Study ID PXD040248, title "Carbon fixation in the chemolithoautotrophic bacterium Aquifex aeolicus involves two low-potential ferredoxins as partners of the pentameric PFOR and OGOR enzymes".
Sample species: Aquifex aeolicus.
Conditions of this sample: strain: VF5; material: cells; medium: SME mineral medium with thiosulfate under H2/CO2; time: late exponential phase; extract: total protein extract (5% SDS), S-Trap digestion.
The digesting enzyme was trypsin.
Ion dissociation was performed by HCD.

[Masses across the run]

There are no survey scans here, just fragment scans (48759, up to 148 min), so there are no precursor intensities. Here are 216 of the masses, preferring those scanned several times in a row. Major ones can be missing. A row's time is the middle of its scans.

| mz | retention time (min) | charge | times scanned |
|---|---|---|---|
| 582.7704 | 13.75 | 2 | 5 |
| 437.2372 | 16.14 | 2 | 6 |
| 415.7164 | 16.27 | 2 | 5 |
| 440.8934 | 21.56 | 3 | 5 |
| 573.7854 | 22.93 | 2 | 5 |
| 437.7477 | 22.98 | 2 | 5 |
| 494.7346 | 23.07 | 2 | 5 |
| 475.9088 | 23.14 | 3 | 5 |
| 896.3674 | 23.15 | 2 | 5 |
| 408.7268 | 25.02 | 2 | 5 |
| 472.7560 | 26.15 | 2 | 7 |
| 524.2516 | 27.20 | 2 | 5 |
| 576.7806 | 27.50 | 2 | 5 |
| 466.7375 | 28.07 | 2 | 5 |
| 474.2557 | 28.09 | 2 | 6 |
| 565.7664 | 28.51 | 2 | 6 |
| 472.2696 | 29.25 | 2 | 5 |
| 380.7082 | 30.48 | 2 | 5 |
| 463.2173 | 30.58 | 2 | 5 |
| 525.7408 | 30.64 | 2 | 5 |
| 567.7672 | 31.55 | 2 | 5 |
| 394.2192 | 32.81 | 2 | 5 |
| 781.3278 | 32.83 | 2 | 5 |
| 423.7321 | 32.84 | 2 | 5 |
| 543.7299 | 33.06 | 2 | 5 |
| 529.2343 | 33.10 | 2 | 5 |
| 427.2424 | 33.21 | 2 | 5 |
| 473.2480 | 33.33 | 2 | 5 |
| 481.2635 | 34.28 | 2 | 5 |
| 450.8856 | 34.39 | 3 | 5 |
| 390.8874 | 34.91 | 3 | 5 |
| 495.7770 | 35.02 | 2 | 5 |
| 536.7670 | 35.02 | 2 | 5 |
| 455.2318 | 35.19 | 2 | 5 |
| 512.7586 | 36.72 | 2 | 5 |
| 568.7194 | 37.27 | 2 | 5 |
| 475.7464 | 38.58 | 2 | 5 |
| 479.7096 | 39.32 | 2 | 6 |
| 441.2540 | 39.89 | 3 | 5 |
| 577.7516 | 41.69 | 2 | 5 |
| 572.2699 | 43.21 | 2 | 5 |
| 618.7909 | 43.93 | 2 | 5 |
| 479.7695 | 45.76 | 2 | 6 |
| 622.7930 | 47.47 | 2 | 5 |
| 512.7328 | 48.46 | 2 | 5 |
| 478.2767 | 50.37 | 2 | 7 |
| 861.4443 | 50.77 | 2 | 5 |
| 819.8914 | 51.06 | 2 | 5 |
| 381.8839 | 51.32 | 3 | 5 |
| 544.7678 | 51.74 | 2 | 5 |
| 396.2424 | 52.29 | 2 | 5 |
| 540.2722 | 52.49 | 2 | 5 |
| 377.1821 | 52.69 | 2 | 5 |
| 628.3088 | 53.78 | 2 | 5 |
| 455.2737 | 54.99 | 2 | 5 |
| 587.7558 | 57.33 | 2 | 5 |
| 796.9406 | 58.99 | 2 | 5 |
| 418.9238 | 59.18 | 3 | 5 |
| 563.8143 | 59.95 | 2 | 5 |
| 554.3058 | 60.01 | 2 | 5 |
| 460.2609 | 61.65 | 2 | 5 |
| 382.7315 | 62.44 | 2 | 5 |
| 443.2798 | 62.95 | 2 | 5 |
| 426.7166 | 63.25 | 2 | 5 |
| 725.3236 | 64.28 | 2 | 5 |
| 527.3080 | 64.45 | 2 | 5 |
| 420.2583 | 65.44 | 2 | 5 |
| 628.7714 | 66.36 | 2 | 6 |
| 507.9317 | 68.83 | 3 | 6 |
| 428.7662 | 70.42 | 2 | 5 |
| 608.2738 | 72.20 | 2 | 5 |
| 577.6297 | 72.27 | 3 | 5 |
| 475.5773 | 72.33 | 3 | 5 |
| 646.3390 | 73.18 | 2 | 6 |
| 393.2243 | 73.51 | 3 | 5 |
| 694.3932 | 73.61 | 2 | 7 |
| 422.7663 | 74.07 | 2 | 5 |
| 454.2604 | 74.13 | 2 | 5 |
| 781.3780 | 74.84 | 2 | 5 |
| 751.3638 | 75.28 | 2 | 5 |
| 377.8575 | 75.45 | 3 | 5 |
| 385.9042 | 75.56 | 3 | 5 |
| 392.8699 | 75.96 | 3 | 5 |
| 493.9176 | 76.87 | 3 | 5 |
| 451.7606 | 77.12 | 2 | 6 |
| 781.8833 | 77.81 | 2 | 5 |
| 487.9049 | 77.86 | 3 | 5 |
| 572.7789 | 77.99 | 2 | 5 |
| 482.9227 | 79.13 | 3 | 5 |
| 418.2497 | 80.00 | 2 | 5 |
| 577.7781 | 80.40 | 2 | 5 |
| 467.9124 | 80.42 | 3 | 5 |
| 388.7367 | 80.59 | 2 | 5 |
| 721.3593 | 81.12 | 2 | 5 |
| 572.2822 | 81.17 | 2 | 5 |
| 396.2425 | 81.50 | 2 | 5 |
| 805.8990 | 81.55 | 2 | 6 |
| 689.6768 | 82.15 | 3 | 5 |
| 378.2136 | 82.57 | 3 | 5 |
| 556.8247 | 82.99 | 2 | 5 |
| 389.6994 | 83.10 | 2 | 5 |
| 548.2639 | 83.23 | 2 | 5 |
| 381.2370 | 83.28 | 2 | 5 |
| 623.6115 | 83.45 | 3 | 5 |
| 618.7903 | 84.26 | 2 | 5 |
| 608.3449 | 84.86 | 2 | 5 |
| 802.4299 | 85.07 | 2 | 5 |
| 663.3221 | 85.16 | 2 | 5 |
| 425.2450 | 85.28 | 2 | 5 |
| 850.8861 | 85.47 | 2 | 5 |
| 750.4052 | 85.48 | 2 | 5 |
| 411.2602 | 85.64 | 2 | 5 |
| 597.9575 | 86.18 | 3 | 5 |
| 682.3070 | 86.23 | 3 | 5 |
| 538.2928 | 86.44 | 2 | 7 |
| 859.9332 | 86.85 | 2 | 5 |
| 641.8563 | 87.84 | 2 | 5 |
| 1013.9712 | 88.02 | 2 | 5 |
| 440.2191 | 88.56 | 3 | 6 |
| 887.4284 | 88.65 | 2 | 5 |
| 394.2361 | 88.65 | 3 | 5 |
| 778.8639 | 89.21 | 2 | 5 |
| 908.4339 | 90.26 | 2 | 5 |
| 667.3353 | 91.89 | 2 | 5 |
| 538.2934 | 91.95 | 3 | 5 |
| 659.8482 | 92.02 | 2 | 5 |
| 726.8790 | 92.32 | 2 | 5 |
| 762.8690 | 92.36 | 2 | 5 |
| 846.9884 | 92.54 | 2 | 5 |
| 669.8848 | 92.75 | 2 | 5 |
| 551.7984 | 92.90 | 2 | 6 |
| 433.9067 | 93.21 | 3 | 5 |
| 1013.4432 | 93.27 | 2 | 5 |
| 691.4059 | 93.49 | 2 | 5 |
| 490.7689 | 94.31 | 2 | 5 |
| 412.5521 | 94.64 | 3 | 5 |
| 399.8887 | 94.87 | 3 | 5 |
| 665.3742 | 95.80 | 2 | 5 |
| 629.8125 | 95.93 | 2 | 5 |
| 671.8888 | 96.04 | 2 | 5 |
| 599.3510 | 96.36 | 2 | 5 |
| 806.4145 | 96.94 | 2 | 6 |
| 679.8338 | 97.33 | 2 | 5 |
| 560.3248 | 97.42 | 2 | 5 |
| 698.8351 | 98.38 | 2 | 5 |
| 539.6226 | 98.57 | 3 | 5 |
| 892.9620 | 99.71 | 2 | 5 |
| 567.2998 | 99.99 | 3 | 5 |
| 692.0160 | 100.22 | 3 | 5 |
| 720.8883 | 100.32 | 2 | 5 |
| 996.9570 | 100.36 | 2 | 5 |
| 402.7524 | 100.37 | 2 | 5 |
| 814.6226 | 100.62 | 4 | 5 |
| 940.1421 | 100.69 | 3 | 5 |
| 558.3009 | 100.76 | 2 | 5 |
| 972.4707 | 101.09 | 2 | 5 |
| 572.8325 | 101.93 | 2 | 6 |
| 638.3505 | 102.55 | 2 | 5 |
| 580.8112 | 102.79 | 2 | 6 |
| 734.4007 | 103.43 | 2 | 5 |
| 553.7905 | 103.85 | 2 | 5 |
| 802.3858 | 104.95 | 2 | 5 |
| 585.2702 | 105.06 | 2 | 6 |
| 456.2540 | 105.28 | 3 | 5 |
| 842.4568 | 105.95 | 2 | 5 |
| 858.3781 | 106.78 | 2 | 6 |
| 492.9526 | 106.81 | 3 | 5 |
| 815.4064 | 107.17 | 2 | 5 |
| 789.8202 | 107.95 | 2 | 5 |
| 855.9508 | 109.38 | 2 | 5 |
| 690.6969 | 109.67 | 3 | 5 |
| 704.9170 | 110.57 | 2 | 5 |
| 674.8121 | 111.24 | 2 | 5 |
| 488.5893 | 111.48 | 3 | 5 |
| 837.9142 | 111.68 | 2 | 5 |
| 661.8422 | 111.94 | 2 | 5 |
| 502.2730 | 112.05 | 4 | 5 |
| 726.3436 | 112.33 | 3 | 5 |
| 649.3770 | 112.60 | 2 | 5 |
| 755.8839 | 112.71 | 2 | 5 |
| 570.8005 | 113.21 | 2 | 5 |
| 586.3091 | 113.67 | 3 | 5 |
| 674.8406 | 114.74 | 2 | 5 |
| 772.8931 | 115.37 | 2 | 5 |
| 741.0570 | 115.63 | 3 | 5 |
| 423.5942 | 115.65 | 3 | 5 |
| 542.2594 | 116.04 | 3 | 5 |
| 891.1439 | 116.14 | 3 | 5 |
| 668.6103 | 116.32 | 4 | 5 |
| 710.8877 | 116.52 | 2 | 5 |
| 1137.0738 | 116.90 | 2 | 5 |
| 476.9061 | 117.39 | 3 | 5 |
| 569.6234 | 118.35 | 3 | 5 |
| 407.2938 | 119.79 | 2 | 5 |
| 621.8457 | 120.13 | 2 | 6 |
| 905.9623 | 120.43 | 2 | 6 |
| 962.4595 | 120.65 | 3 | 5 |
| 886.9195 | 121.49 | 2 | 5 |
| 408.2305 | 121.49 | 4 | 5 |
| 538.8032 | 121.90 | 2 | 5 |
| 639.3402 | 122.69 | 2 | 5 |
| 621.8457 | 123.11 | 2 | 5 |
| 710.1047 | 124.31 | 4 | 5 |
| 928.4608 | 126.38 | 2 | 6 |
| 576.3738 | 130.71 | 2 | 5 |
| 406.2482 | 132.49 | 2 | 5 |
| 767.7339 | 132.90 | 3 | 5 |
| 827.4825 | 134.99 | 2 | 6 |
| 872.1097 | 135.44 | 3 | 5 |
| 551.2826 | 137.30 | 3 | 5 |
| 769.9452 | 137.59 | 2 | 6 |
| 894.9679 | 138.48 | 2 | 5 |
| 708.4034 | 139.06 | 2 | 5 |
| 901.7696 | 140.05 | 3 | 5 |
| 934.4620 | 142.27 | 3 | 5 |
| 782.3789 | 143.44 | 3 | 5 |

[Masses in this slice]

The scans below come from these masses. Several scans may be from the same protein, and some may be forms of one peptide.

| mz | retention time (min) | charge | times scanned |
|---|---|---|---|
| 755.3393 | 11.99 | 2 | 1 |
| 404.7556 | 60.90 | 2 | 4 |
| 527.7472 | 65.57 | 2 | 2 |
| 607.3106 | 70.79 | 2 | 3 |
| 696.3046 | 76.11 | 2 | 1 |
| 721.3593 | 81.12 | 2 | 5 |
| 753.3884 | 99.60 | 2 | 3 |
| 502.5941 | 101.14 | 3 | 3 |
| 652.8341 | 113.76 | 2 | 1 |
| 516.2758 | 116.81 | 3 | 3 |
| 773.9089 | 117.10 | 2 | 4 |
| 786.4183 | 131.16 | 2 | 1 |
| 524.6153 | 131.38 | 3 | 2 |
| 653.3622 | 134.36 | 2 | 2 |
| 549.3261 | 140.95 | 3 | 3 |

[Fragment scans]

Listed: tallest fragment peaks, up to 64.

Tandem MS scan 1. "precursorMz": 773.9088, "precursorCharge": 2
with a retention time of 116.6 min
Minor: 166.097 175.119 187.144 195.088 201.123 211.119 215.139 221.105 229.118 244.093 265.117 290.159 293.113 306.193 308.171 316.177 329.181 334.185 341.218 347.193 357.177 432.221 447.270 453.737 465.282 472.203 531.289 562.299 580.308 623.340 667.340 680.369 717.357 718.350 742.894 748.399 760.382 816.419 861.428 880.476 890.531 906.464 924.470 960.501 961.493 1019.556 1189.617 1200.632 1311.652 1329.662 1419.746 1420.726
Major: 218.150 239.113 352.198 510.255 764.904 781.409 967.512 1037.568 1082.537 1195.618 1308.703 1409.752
Fragment assignments:
  218.150 y2 +AK
  347.193 y3 +E
  510.255 y4 +Y
  623.340 y5 +L
  781.409 y7 +TG
  880.476 y8 +V
  967.512 y9 +S
  1082.537 y10 +D
  1195.618 y11 +I
  1308.703 y12 +I
  1409.752 y13 +T
  239.113 b2 +HT
  352.198 b3 +I
  465.282 b4 +I
  580.308 b5 +D
  667.340 b6 +S
  924.470 b9 +VTG
  1037.568 b10 +L
  1200.632 b11 +Y
  1329.662 b12 +E
  201.123 y2-NH3
  329.181 y3-H2O
  221.105 b2-H2O
  334.185 b3-H2O
  447.270 b4-H2O
  562.299 b5-H2O
  748.399 b7-H2O
  906.464 b9-H2O
  453.737 b9-H2O 2+
  1019.556 b10-H2O
  1311.652 b12-H2O
  211.119 a2
  764.904 precursor-H2O 2+
  187.144 int(TI-CO)
  215.139 int(TI)
  265.117 int(YE-CO)
  293.113 int(YE)
Proposed peptide: HTIIDSVTGLYEAK (prob. 99%)
Likely interfering peptide: DLQDLVTGEEAVQK [z=2] - b2 229.118, b3 357.177, b4 472.203, y7 760.382, y8 861.428, y9 960.501

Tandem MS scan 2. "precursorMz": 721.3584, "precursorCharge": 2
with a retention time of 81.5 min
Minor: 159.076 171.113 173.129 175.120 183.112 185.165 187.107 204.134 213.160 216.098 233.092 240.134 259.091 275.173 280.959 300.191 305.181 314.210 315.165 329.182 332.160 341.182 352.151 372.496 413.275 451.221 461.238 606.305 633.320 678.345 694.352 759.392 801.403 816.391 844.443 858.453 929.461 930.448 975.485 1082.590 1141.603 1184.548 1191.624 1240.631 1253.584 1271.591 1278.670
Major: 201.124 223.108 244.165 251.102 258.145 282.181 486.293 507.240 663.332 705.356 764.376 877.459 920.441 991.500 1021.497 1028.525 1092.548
Fragment assignments:
  204.134 y2 +GK
  305.181 y3 +T
  507.240 y5 +SD
  606.305 y6 +V
  663.332 y7 +G
  764.376 y8 +T
  877.459 y9 +I
  991.500 y10 +N
  1092.548 y11 +T
  1191.624 y12 +V
  1278.670 y13 +S
  251.102 b2 +YS
  451.221 b4 +VT
  678.345 b6 +NI
  187.107 y2-NH3
  233.092 b2-H2O
  332.160 b3-H2O
  223.108 a2
  240.134 int(TGV-H2O)
  258.145 int(TGV)
  315.165 int(VTN)
  329.182 int(TNI)
Proposed peptide: YSVTNITGVSDTGK (prob. 90%)

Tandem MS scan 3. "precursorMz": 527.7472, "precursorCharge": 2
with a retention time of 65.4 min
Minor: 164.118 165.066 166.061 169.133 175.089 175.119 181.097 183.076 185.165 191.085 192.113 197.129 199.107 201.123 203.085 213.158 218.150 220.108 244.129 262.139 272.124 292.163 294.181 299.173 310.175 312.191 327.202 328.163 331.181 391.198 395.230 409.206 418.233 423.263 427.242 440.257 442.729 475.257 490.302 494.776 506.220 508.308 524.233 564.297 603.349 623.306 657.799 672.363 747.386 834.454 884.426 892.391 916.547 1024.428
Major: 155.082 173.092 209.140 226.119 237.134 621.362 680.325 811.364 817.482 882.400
Fragment assignments:
  262.139 y2 +DK
  409.206 y3 +F
  524.233 y4 +D
  623.306 y5 +V
  680.325 y6 +G
  811.364 y7 +M
  882.400 y8 +A
  173.092 b2 +AT
  244.129 b3 +A
  391.198 y3-H2O
  506.220 y4-H2O
  155.082 b2-H2O
  226.119 b3-H2O
  272.124 int(GVD)
Proposed peptide: ATAMGVDFDK (prob. 99%)

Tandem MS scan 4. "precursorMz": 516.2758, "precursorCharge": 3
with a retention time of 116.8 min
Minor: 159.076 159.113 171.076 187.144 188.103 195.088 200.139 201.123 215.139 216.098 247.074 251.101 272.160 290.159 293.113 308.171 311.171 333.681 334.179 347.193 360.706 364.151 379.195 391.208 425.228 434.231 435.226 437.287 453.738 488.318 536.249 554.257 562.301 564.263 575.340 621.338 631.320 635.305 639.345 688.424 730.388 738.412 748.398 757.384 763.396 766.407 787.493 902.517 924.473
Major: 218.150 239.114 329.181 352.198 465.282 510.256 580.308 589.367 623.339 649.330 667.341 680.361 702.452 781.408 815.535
Same neutral mass as scan 1, at another charge and at about the same time. The peaks in common include scan 1's b5, b6, b9, y2, y3, y4, y5 and y7.
Fragment assignments:
  218.150 y2 +AK
  347.193 y3 +E
  510.256 y4 +Y
  623.339 y5 +L
  680.361 y6 +G
  781.408 y7 +T
  391.208 y7 2+
  239.114 b2 +HT
  352.198 b3 +I
  465.282 b4 +I
  580.308 b5 +D
  667.341 b6 +S
  766.407 b7 +V
  434.231 b8 2+ +T
  924.473 b9 +G
  200.139 y2-H2O
  201.123 y2-NH3
  329.181 y3-H2O
  763.396 y7-H2O
  562.301 b5-H2O
  649.330 b6-H2O
  748.398 b7-H2O
  425.228 b8-H2O 2+
  453.738 b9-H2O 2+
  437.287 a4
  639.345 a6
  738.412 a7
  159.076 int(TG)
  187.144 int(TI-CO)
  215.139 int(TI)
  272.160 int(TGL)
  293.113 int(YE)
  364.151 int(YEA)
  435.226 int(TGLY)
Proposed peptide: HTIIDSVTGLYEAK (prob. 99%)
Likely interfering peptide: NTLITSLLR [z=2] - b2 216.098, y4 488.318, y5 589.367, y6 702.452, y7 815.535

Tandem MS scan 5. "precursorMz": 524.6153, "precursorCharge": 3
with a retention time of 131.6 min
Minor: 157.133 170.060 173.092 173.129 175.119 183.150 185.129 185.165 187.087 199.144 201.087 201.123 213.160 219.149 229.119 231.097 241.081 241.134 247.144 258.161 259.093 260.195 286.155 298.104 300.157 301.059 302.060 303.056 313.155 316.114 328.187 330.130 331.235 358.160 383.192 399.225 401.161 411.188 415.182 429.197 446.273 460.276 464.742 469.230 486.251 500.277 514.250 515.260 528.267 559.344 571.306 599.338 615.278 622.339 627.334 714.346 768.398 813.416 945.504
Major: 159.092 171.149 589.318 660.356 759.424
Fragment assignments:
  260.195 y2 +LK
  331.235 y3 +A
  460.276 y4 +E
  589.318 y5 +E
  660.356 y6 +A
  759.424 y7 +V
  945.504 y8 +W
  199.144 b2 +VV
  328.187 b3 +E
  514.250 b5 +EG
  627.334 b6 +I
  813.416 b7 +W
  571.306 y5-H2O
  286.155 y5-H2O 2+
  464.742 y8-NH3 2+
  171.149 a2
  599.338 a6
  157.133 int(AL-CO)
  173.092 int(AE-CO)
  185.129 int(AL)
  201.087 int(AE)
  201.123 int(VE-CO)
  229.119 int(VE)
  231.097 int(EE-CO)
  241.081 int(EE-H2O)
  259.093 int(EE)
  298.104 int(EEG-H2O)
  300.157 int(EGI)
  316.114 int(EEG)
  330.130 int(AEE)
  358.160 int(VEE)
  415.182 int(VEEG)
  429.197 int(EEGI)
  159.092 imm(W)
Proposed peptide: VVEEGIWVAEEALK (prob. 99%)

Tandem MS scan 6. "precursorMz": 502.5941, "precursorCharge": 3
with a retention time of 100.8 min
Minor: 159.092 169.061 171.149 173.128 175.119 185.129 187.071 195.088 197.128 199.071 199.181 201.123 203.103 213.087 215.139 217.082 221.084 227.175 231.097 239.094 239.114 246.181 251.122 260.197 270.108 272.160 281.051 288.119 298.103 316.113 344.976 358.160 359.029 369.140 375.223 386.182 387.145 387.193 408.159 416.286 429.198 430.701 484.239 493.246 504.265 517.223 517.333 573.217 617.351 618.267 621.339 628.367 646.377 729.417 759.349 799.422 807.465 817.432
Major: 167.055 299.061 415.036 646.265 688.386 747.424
Fragment assignments:
  246.181 y2 +VK
  416.286 y4 +GL
  517.333 y5 +T
  646.377 y6 +E
  747.424 y7 +T
  239.114 b2 +TH
  386.182 b3 +F
  517.223 b4 +M
  646.265 b5 +E
  759.349 b6 +I
  430.701 b7 2+ +T
  628.367 y6-H2O
  729.417 y7-H2O
  618.267 a5
  270.108 int(ETG-H2O)
  272.160 int(TGL)
  288.119 int(ETG)
  408.159 int(FME)
Proposed peptide: THFMEITETGLVK (prob. 99%)

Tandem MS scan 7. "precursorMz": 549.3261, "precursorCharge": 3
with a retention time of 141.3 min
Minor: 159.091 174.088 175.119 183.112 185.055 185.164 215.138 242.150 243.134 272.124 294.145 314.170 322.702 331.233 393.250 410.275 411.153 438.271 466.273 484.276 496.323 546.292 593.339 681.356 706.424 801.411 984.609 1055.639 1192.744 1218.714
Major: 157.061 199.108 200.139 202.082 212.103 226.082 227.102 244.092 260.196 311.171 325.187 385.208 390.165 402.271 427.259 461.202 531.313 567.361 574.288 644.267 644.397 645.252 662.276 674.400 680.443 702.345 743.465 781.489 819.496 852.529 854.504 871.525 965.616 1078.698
Fragment assignments:
  260.196 y2 +IK
  496.323 y4 +HV
  567.361 y5 +A
  680.443 y6 +L
  781.489 y7 +T
  852.529 y8 +A
  965.616 y9 +L
  1078.698 y10 +L
  1192.744 y11 +N
  244.092 b2 +EN
  681.356 b6
  226.082 b2-H2O
  325.187 int(NIP)
  438.271 int(IPNL)
Proposed peptide: ENIPNLLATLAHVIK (prob. 99%)
Likely interfering peptide: SNPEYALQVLEAALK [z=3] - b2 202.082, y3 331.233, y4 402.271, y5 531.313, y6 644.397, b6 662.276, y7 743.465, y8 871.525, y9 984.609, y10 1055.639, y11 1218.714

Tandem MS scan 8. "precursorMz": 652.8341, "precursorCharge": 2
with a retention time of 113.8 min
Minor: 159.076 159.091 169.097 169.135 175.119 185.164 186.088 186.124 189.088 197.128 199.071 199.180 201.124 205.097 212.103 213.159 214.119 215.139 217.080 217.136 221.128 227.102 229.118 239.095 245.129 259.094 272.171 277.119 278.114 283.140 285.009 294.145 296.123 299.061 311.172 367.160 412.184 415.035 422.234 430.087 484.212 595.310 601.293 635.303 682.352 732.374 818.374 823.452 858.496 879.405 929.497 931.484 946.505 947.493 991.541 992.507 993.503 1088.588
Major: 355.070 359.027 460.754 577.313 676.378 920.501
Fragment assignments:
  175.119 y1 +R
  577.313 y5
  676.378 y6 +V
  823.452 y7 +F
  920.501 y8 +P
  460.754 y8 2+
  991.541 y9 +A
  1088.588 y10 +P
  217.080 b2 +ES
  199.071 b2-H2O
  296.123 b3-H2O
  367.160 b4-H2O
  189.088 a2
Proposed peptide: ESPAPFVTMGLR (prob. 99%)

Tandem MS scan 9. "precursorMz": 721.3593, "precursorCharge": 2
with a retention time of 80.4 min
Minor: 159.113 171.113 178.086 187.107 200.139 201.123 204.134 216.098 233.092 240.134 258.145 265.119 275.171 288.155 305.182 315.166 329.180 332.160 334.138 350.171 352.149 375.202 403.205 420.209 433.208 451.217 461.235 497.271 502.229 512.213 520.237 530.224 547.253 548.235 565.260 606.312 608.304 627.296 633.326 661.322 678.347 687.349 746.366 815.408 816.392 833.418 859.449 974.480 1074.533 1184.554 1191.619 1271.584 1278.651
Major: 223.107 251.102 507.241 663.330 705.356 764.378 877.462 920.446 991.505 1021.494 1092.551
Same precursor as scan 2. Recurring here: that scan's y6, y7, y8, y9, y10, y11, y12 and y13.
Fragment assignments:
  204.134 y2 +GK
  305.182 y3 +T
  420.209 y4 +D
  507.241 y5 +S
  606.312 y6 +V
  663.330 y7 +G
  764.378 y8 +T
  877.462 y9 +I
  991.505 y10 +N
  1092.551 y11 +T
  1191.619 y12 +V
  1278.651 y13 +S
  251.102 b2 +YS
  350.171 b3 +V
  451.217 b4 +T
  565.260 b5 +N
  678.347 b6 +I
  187.107 y2-NH3
  288.155 y3-NH3
  746.366 y8-H2O
  859.449 y9-H2O
  974.480 y10-NH3
  1074.533 y11-H2O
  233.092 b2-H2O
  332.160 b3-H2O
  433.208 b4-H2O
  547.253 b5-H2O
  548.235 b5-NH3
  661.322 b6-NH3
  223.107 a2
  201.123 int(VT)
  216.098 int(TN)
  240.134 int(TGV-H2O)
  258.145 int(TGV)
  315.166 int(VTN)
  329.180 int(TNI)
Proposed peptide: YSVTNITGVSDTGK (prob. 99%)

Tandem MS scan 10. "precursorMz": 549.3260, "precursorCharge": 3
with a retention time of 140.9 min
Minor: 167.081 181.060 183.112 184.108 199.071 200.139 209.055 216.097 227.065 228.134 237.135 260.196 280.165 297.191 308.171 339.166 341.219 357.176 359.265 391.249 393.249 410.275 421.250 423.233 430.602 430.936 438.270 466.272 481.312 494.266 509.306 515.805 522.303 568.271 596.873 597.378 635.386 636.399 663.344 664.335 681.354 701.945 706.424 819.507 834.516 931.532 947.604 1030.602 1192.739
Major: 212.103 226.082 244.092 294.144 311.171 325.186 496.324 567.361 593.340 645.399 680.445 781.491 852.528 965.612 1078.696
Same precursor as scan 7 and at about the same time. Shared peaks include scan 7's y4, y5, y6, y7, y8, y9, y10 and y11.
Fragment assignments:
  260.196 y2 +IK
  359.265 y3 +V
  496.324 y4 +H
  567.361 y5 +A
  680.445 y6 +L
  781.491 y7 +T
  391.249 y7 2+
  852.528 y8 +A
  965.612 y9 +L
  1078.696 y10 +L
  1192.739 y11 +N
  596.873 y11 2+
  645.399 y12 2+ +P
  430.602 y12 3+
  701.945 y13 2+ +I
  244.092 b2 +EN
  357.176 b3 +I
  568.271 b5 +PN
  681.354 b6 +L
  834.516 y8-H2O
  947.604 y9-H2O
  636.399 y12-H2O 2+
  226.082 b2-H2O
  227.065 b2-NH3
  339.166 b3-H2O
  663.344 b6-H2O
  664.335 b6-NH3
  216.097 a2
  184.108 int(PN-CO)
  200.139 int(NI-CO)
  212.103 int(PN)
  228.134 int(NI)
  237.135 int(HV)
  308.171 int(AHV)
  325.186 int(NIP)
  341.219 int(NLL)
  423.233 int(TLAH)
  438.270 int(IPNL)
  509.306 int(PNLLA)
  430.936 y12 3+ iso1
  597.378 y11 2+ iso1
Proposed peptide: ENIPNLLATLAHVIK (prob. 99%)

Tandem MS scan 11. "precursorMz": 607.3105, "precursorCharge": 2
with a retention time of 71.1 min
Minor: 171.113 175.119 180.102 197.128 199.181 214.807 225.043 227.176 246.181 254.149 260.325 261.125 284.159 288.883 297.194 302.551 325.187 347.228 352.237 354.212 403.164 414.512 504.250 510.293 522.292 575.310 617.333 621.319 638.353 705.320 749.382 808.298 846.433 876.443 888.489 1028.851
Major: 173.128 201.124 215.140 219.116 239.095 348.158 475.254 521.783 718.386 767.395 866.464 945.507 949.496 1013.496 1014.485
Fragment assignments:
  246.181 y2 +VK
  347.228 y3 +T
  510.293 y4 +Y
  638.353 y5 +Q
  767.395 y6 +E
  866.464 y7 +V
  1013.496 y8 +M(+15.99)
  201.124 b2 +SL
  348.158 b3 +M(+15.99)
  749.382 y6-H2O
  949.496 y8-CH4SO
  284.159 b3-CH4SO
  173.128 a2
  575.310 precursor-CH4SO 2+
  261.125 int(LM(+15.99))
Proposed peptide: SLM(+15.99)VEQYTVK (prob. 99%)

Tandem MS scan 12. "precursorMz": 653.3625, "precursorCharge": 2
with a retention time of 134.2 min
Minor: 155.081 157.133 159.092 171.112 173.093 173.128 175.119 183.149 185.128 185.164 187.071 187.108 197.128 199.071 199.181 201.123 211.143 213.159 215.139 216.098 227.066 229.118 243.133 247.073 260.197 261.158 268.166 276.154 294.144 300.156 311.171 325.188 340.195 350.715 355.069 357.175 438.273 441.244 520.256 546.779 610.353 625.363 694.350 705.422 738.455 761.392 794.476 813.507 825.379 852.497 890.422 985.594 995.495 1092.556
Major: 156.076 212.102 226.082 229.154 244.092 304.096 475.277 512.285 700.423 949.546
Compared with scan 10, this peptide measures about 340.25 Da lighter. Shared peaks include that scan's b2 and b3. Moved by the same mass: that scan's y4 to 156.076 (y1 here), y6 to 340.195 (y3 here), y7 to 441.244 (y4 here), y8 to 512.285 (y5 here), y9 to 625.363 (y6 here).
Fragment assignments:
  156.076 y1 +H
  340.195 y3 +LA
  441.244 y4 +T
  512.285 y5 +A
  625.363 y6 +L
  738.455 y7 +L
  852.497 y8 +N
  949.546 y9 +P
  475.277 y9 2+
  244.092 b2 +EN
  357.175 b3 +I
  226.082 b2-H2O
  227.066 b2-NH3
  216.098 a2
  325.188 int(NIP)
  438.273 int(IPNL)
  610.353 int(PNLLAT)
Proposed peptide: ENIPNLLATLAH (prob. 99%)

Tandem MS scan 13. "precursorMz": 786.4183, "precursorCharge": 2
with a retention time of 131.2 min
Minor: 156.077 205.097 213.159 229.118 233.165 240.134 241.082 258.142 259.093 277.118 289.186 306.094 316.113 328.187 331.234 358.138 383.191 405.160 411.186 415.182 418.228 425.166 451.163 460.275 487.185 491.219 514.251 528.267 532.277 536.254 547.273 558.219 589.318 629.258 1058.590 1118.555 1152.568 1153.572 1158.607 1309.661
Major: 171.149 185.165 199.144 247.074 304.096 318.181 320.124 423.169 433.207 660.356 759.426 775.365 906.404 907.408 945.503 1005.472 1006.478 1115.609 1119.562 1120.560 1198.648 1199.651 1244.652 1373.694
Same neutral mass as scan 5, in a different charge state and at about the same time. The peaks in common include scan 5's b3, b5, y3, y4, y5, y6, y7 and y8.
Fragment assignments:
  331.234 y3 +ALK
  460.275 y4 +E
  589.318 y5 +E
  660.356 y6 +A
  759.426 y7 +V
  945.503 y8 +W
  1058.590 y9 +I
  1115.609 y10 +G
  1244.652 y11 +E
  1373.694 y12 +E
  199.144 b2 +VV
  328.187 b3 +E
  514.251 b5 +EG
  171.149 a2
  316.113 int(EEG)
  415.182 int(VEEG)
Proposed peptide: VVEEGIWVAEEALK (prob. 99%)
Likely interfering peptide: MDGFLVMPMEEAAK [z=2] - b2 247.074, y3 289.186, b3 304.096, y4 418.228, b4 451.163, y5 547.273, y7 775.365, y8 906.404, y9 1005.472, y10 1118.555

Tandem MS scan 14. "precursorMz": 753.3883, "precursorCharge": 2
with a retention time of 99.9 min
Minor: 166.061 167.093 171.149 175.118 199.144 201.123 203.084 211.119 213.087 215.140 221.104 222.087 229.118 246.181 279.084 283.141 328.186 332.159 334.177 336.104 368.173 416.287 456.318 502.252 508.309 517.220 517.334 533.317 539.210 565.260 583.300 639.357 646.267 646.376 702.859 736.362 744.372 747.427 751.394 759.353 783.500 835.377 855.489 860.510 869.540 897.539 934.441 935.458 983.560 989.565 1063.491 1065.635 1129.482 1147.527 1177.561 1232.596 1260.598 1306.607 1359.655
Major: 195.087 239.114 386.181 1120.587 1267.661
The same neutral mass as scan 6, at another charge. Shared peaks include scan 6's b4, b5, b6, y2, y4, y5, y6 and y7.
Fragment assignments:
  246.181 y2 +VK
  416.287 y4 +GL
  517.334 y5 +T
  646.376 y6 +E
  747.427 y7 +T
  860.510 y8 +I
  989.565 y9 +E
  1120.587 y10 +M
  1267.661 y11 +F
  702.859 y12 2+ +H
  239.114 b2 +TH
  386.181 b3 +F
  517.220 b4 +M
  646.267 b5 +E
  759.353 b6 +I
  1147.527 b10
  1260.598 b11 +L
  1359.655 b12 +V
  221.104 b2-H2O
  368.173 b3-H2O
  1129.482 b10-H2O
  565.260 b10-H2O 2+
  211.119 a2
  1232.596 a11
  744.372 precursor-H2O 2+
  215.140 int(IT)
Proposed peptide: THFMEITETGLVK (prob. 99%)

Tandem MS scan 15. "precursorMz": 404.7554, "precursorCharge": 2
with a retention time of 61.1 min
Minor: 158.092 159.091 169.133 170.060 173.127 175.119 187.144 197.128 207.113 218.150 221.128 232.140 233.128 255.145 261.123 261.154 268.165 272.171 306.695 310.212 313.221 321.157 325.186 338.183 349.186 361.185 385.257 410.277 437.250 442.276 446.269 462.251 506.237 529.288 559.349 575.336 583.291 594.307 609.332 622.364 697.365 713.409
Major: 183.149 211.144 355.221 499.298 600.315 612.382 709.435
Fragment assignments:
  175.119 y1 +R
  272.171 y2 +P
  385.257 y3 +I
  442.276 y4 +G
  499.298 y5 +G
  612.382 y6 +L
  306.695 y6 2+
  709.435 y7 +P
  355.221 y7 2+
  197.128 b2 +VP
  310.212 b3 +L
  158.092 y1-NH3
  255.145 y2-NH3
  169.133 a2
  183.149 int(PL-CO)
  211.144 int(PL)
  268.165 int(PLG)
  325.186 int(PLGG)
Proposed peptide: VPLGGIPR (prob. 99%)

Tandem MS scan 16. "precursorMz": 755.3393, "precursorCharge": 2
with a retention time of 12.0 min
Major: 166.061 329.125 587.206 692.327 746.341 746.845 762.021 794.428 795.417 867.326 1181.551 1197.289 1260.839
Fragment assignments:
  794.428 y6
  1181.551 y9 +EEE
  166.061 b1 +(+27.99)-H
  329.125 b2 +Y
  587.206 b4 +EE
  746.341 precursor-H2O 2+
  746.845 precursor-H2O 2+ iso1
Proposed peptide: (+27.99)-HYEEEHQEKPR (prob. 40%)

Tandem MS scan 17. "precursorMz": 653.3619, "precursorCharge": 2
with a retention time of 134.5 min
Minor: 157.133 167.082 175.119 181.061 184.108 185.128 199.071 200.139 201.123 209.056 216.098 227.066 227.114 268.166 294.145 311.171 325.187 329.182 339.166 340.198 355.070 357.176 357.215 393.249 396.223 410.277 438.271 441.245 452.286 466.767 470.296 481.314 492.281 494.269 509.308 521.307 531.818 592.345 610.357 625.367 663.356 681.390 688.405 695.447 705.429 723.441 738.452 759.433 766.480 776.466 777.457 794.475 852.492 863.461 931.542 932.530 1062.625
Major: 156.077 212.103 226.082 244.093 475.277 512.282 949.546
The same precursor as scan 12 and at about the same time. Recurring here: scan 12's y3, y4, y5, y6, y7, y8, y9 and y9 2+.
Fragment assignments:
  156.077 y1 +H
  227.114 y2 +A
  340.198 y3 +L
  441.245 y4 +T
  512.282 y5 +A
  625.367 y6 +L
  738.452 y7 +L
  852.492 y8 +N
  949.546 y9 +P
  475.277 y9 2+
  1062.625 y10 +I
  531.818 y10 2+
  244.093 b2 +EN
  357.176 b3 +I
  494.269 y5-H2O
  931.542 y9-H2O
  466.767 y9-NH3 2+
  226.082 b2-H2O
  227.066 b2-NH3
  339.166 b3-H2O
  216.098 a2
  329.182 a3
  157.133 int(LA-CO)
  184.108 int(PN-CO)
  185.128 int(LA)
  212.103 int(PN)
  325.187 int(NIP)
  357.215 int(ATLA)
  438.271 int(IPNL)
  509.308 int(PNLLA)
  610.357 int(PNLLAT)
Proposed peptide: ENIPNLLATLAH (prob. 99%)

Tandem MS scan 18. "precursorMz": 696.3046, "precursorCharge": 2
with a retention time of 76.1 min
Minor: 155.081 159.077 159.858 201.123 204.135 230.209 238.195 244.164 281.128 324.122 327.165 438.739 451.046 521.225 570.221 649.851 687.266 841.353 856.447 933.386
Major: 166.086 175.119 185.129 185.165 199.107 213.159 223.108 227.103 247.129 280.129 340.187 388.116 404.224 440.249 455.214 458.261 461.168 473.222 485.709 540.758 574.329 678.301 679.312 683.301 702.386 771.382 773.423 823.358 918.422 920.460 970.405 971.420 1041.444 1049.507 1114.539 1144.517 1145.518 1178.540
Fragment assignments:
  166.086 y1 +F
  223.108 y2 +G
  280.129 y3 +G
  570.221 b5
  683.301 b6 +L
  841.353 b8 +SA
  970.405 b9 +E
  485.709 b9 2+
  1041.444 b10 +A
  521.225 b10 2+
  823.358 b8-H2O
Proposed peptide: SSHEELSAEAAGGF (prob. 99%)

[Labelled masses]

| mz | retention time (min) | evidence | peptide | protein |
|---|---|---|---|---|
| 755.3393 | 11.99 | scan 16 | (+27.99)-HYEEEHQEKPR (only a guess) | KaiC domain-containing protein (O66582), if the peptide is right |
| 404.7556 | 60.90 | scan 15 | VPLGGIPR | KaiC domain-containing protein (O66582) |
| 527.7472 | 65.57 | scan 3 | ATAMGVDFDK | KaiC domain-containing protein (O66582) |
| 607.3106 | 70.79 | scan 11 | SLM(+15.99)VEQYTVK | KaiC domain-containing protein (O66582) |
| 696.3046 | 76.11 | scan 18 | SSHEELSAEAAGGF | KaiC domain-containing protein (O66582) |
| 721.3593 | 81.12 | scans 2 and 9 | YSVTNITGVSDTGK | KaiC domain-containing protein (O66582) |
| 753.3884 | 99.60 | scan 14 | THFMEITETGLVK | KaiC domain-containing protein (O66582) |
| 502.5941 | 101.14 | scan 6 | THFMEITETGLVK | KaiC domain-containing protein (O66582) |
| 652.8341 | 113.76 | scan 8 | ESPAPFVTMGLR | KaiC domain-containing protein (O66582) |
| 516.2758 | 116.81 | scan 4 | HTIIDSVTGLYEAK | KaiC domain-containing protein (O66582) |
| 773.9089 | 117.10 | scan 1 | HTIIDSVTGLYEAK | KaiC domain-containing protein (O66582) |
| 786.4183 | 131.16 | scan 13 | VVEEGIWVAEEALK | KaiC domain-containing protein (O66582) |
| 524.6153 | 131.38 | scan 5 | VVEEGIWVAEEALK | KaiC domain-containing protein (O66582) |
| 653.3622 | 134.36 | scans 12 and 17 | ENIPNLLATLAH | KaiC domain-containing protein (O66582) |
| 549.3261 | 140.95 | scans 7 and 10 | ENIPNLLATLAHVIK | KaiC domain-containing protein (O66582) |

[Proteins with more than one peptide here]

- Scans 1, 2, 3, 4, 5, 6, 7, 8, 9, 10, 11, 12, 13, 14, 15, 17 and 18: 11 peptides of KaiC domain-containing protein (aq_204, O66582). These scans cover residues 17-30, 62-93, 107-118, 121-130, 148-162, 168-181, 211-224 and 275-287 of its 293 residues. Scan 16 may belong here too.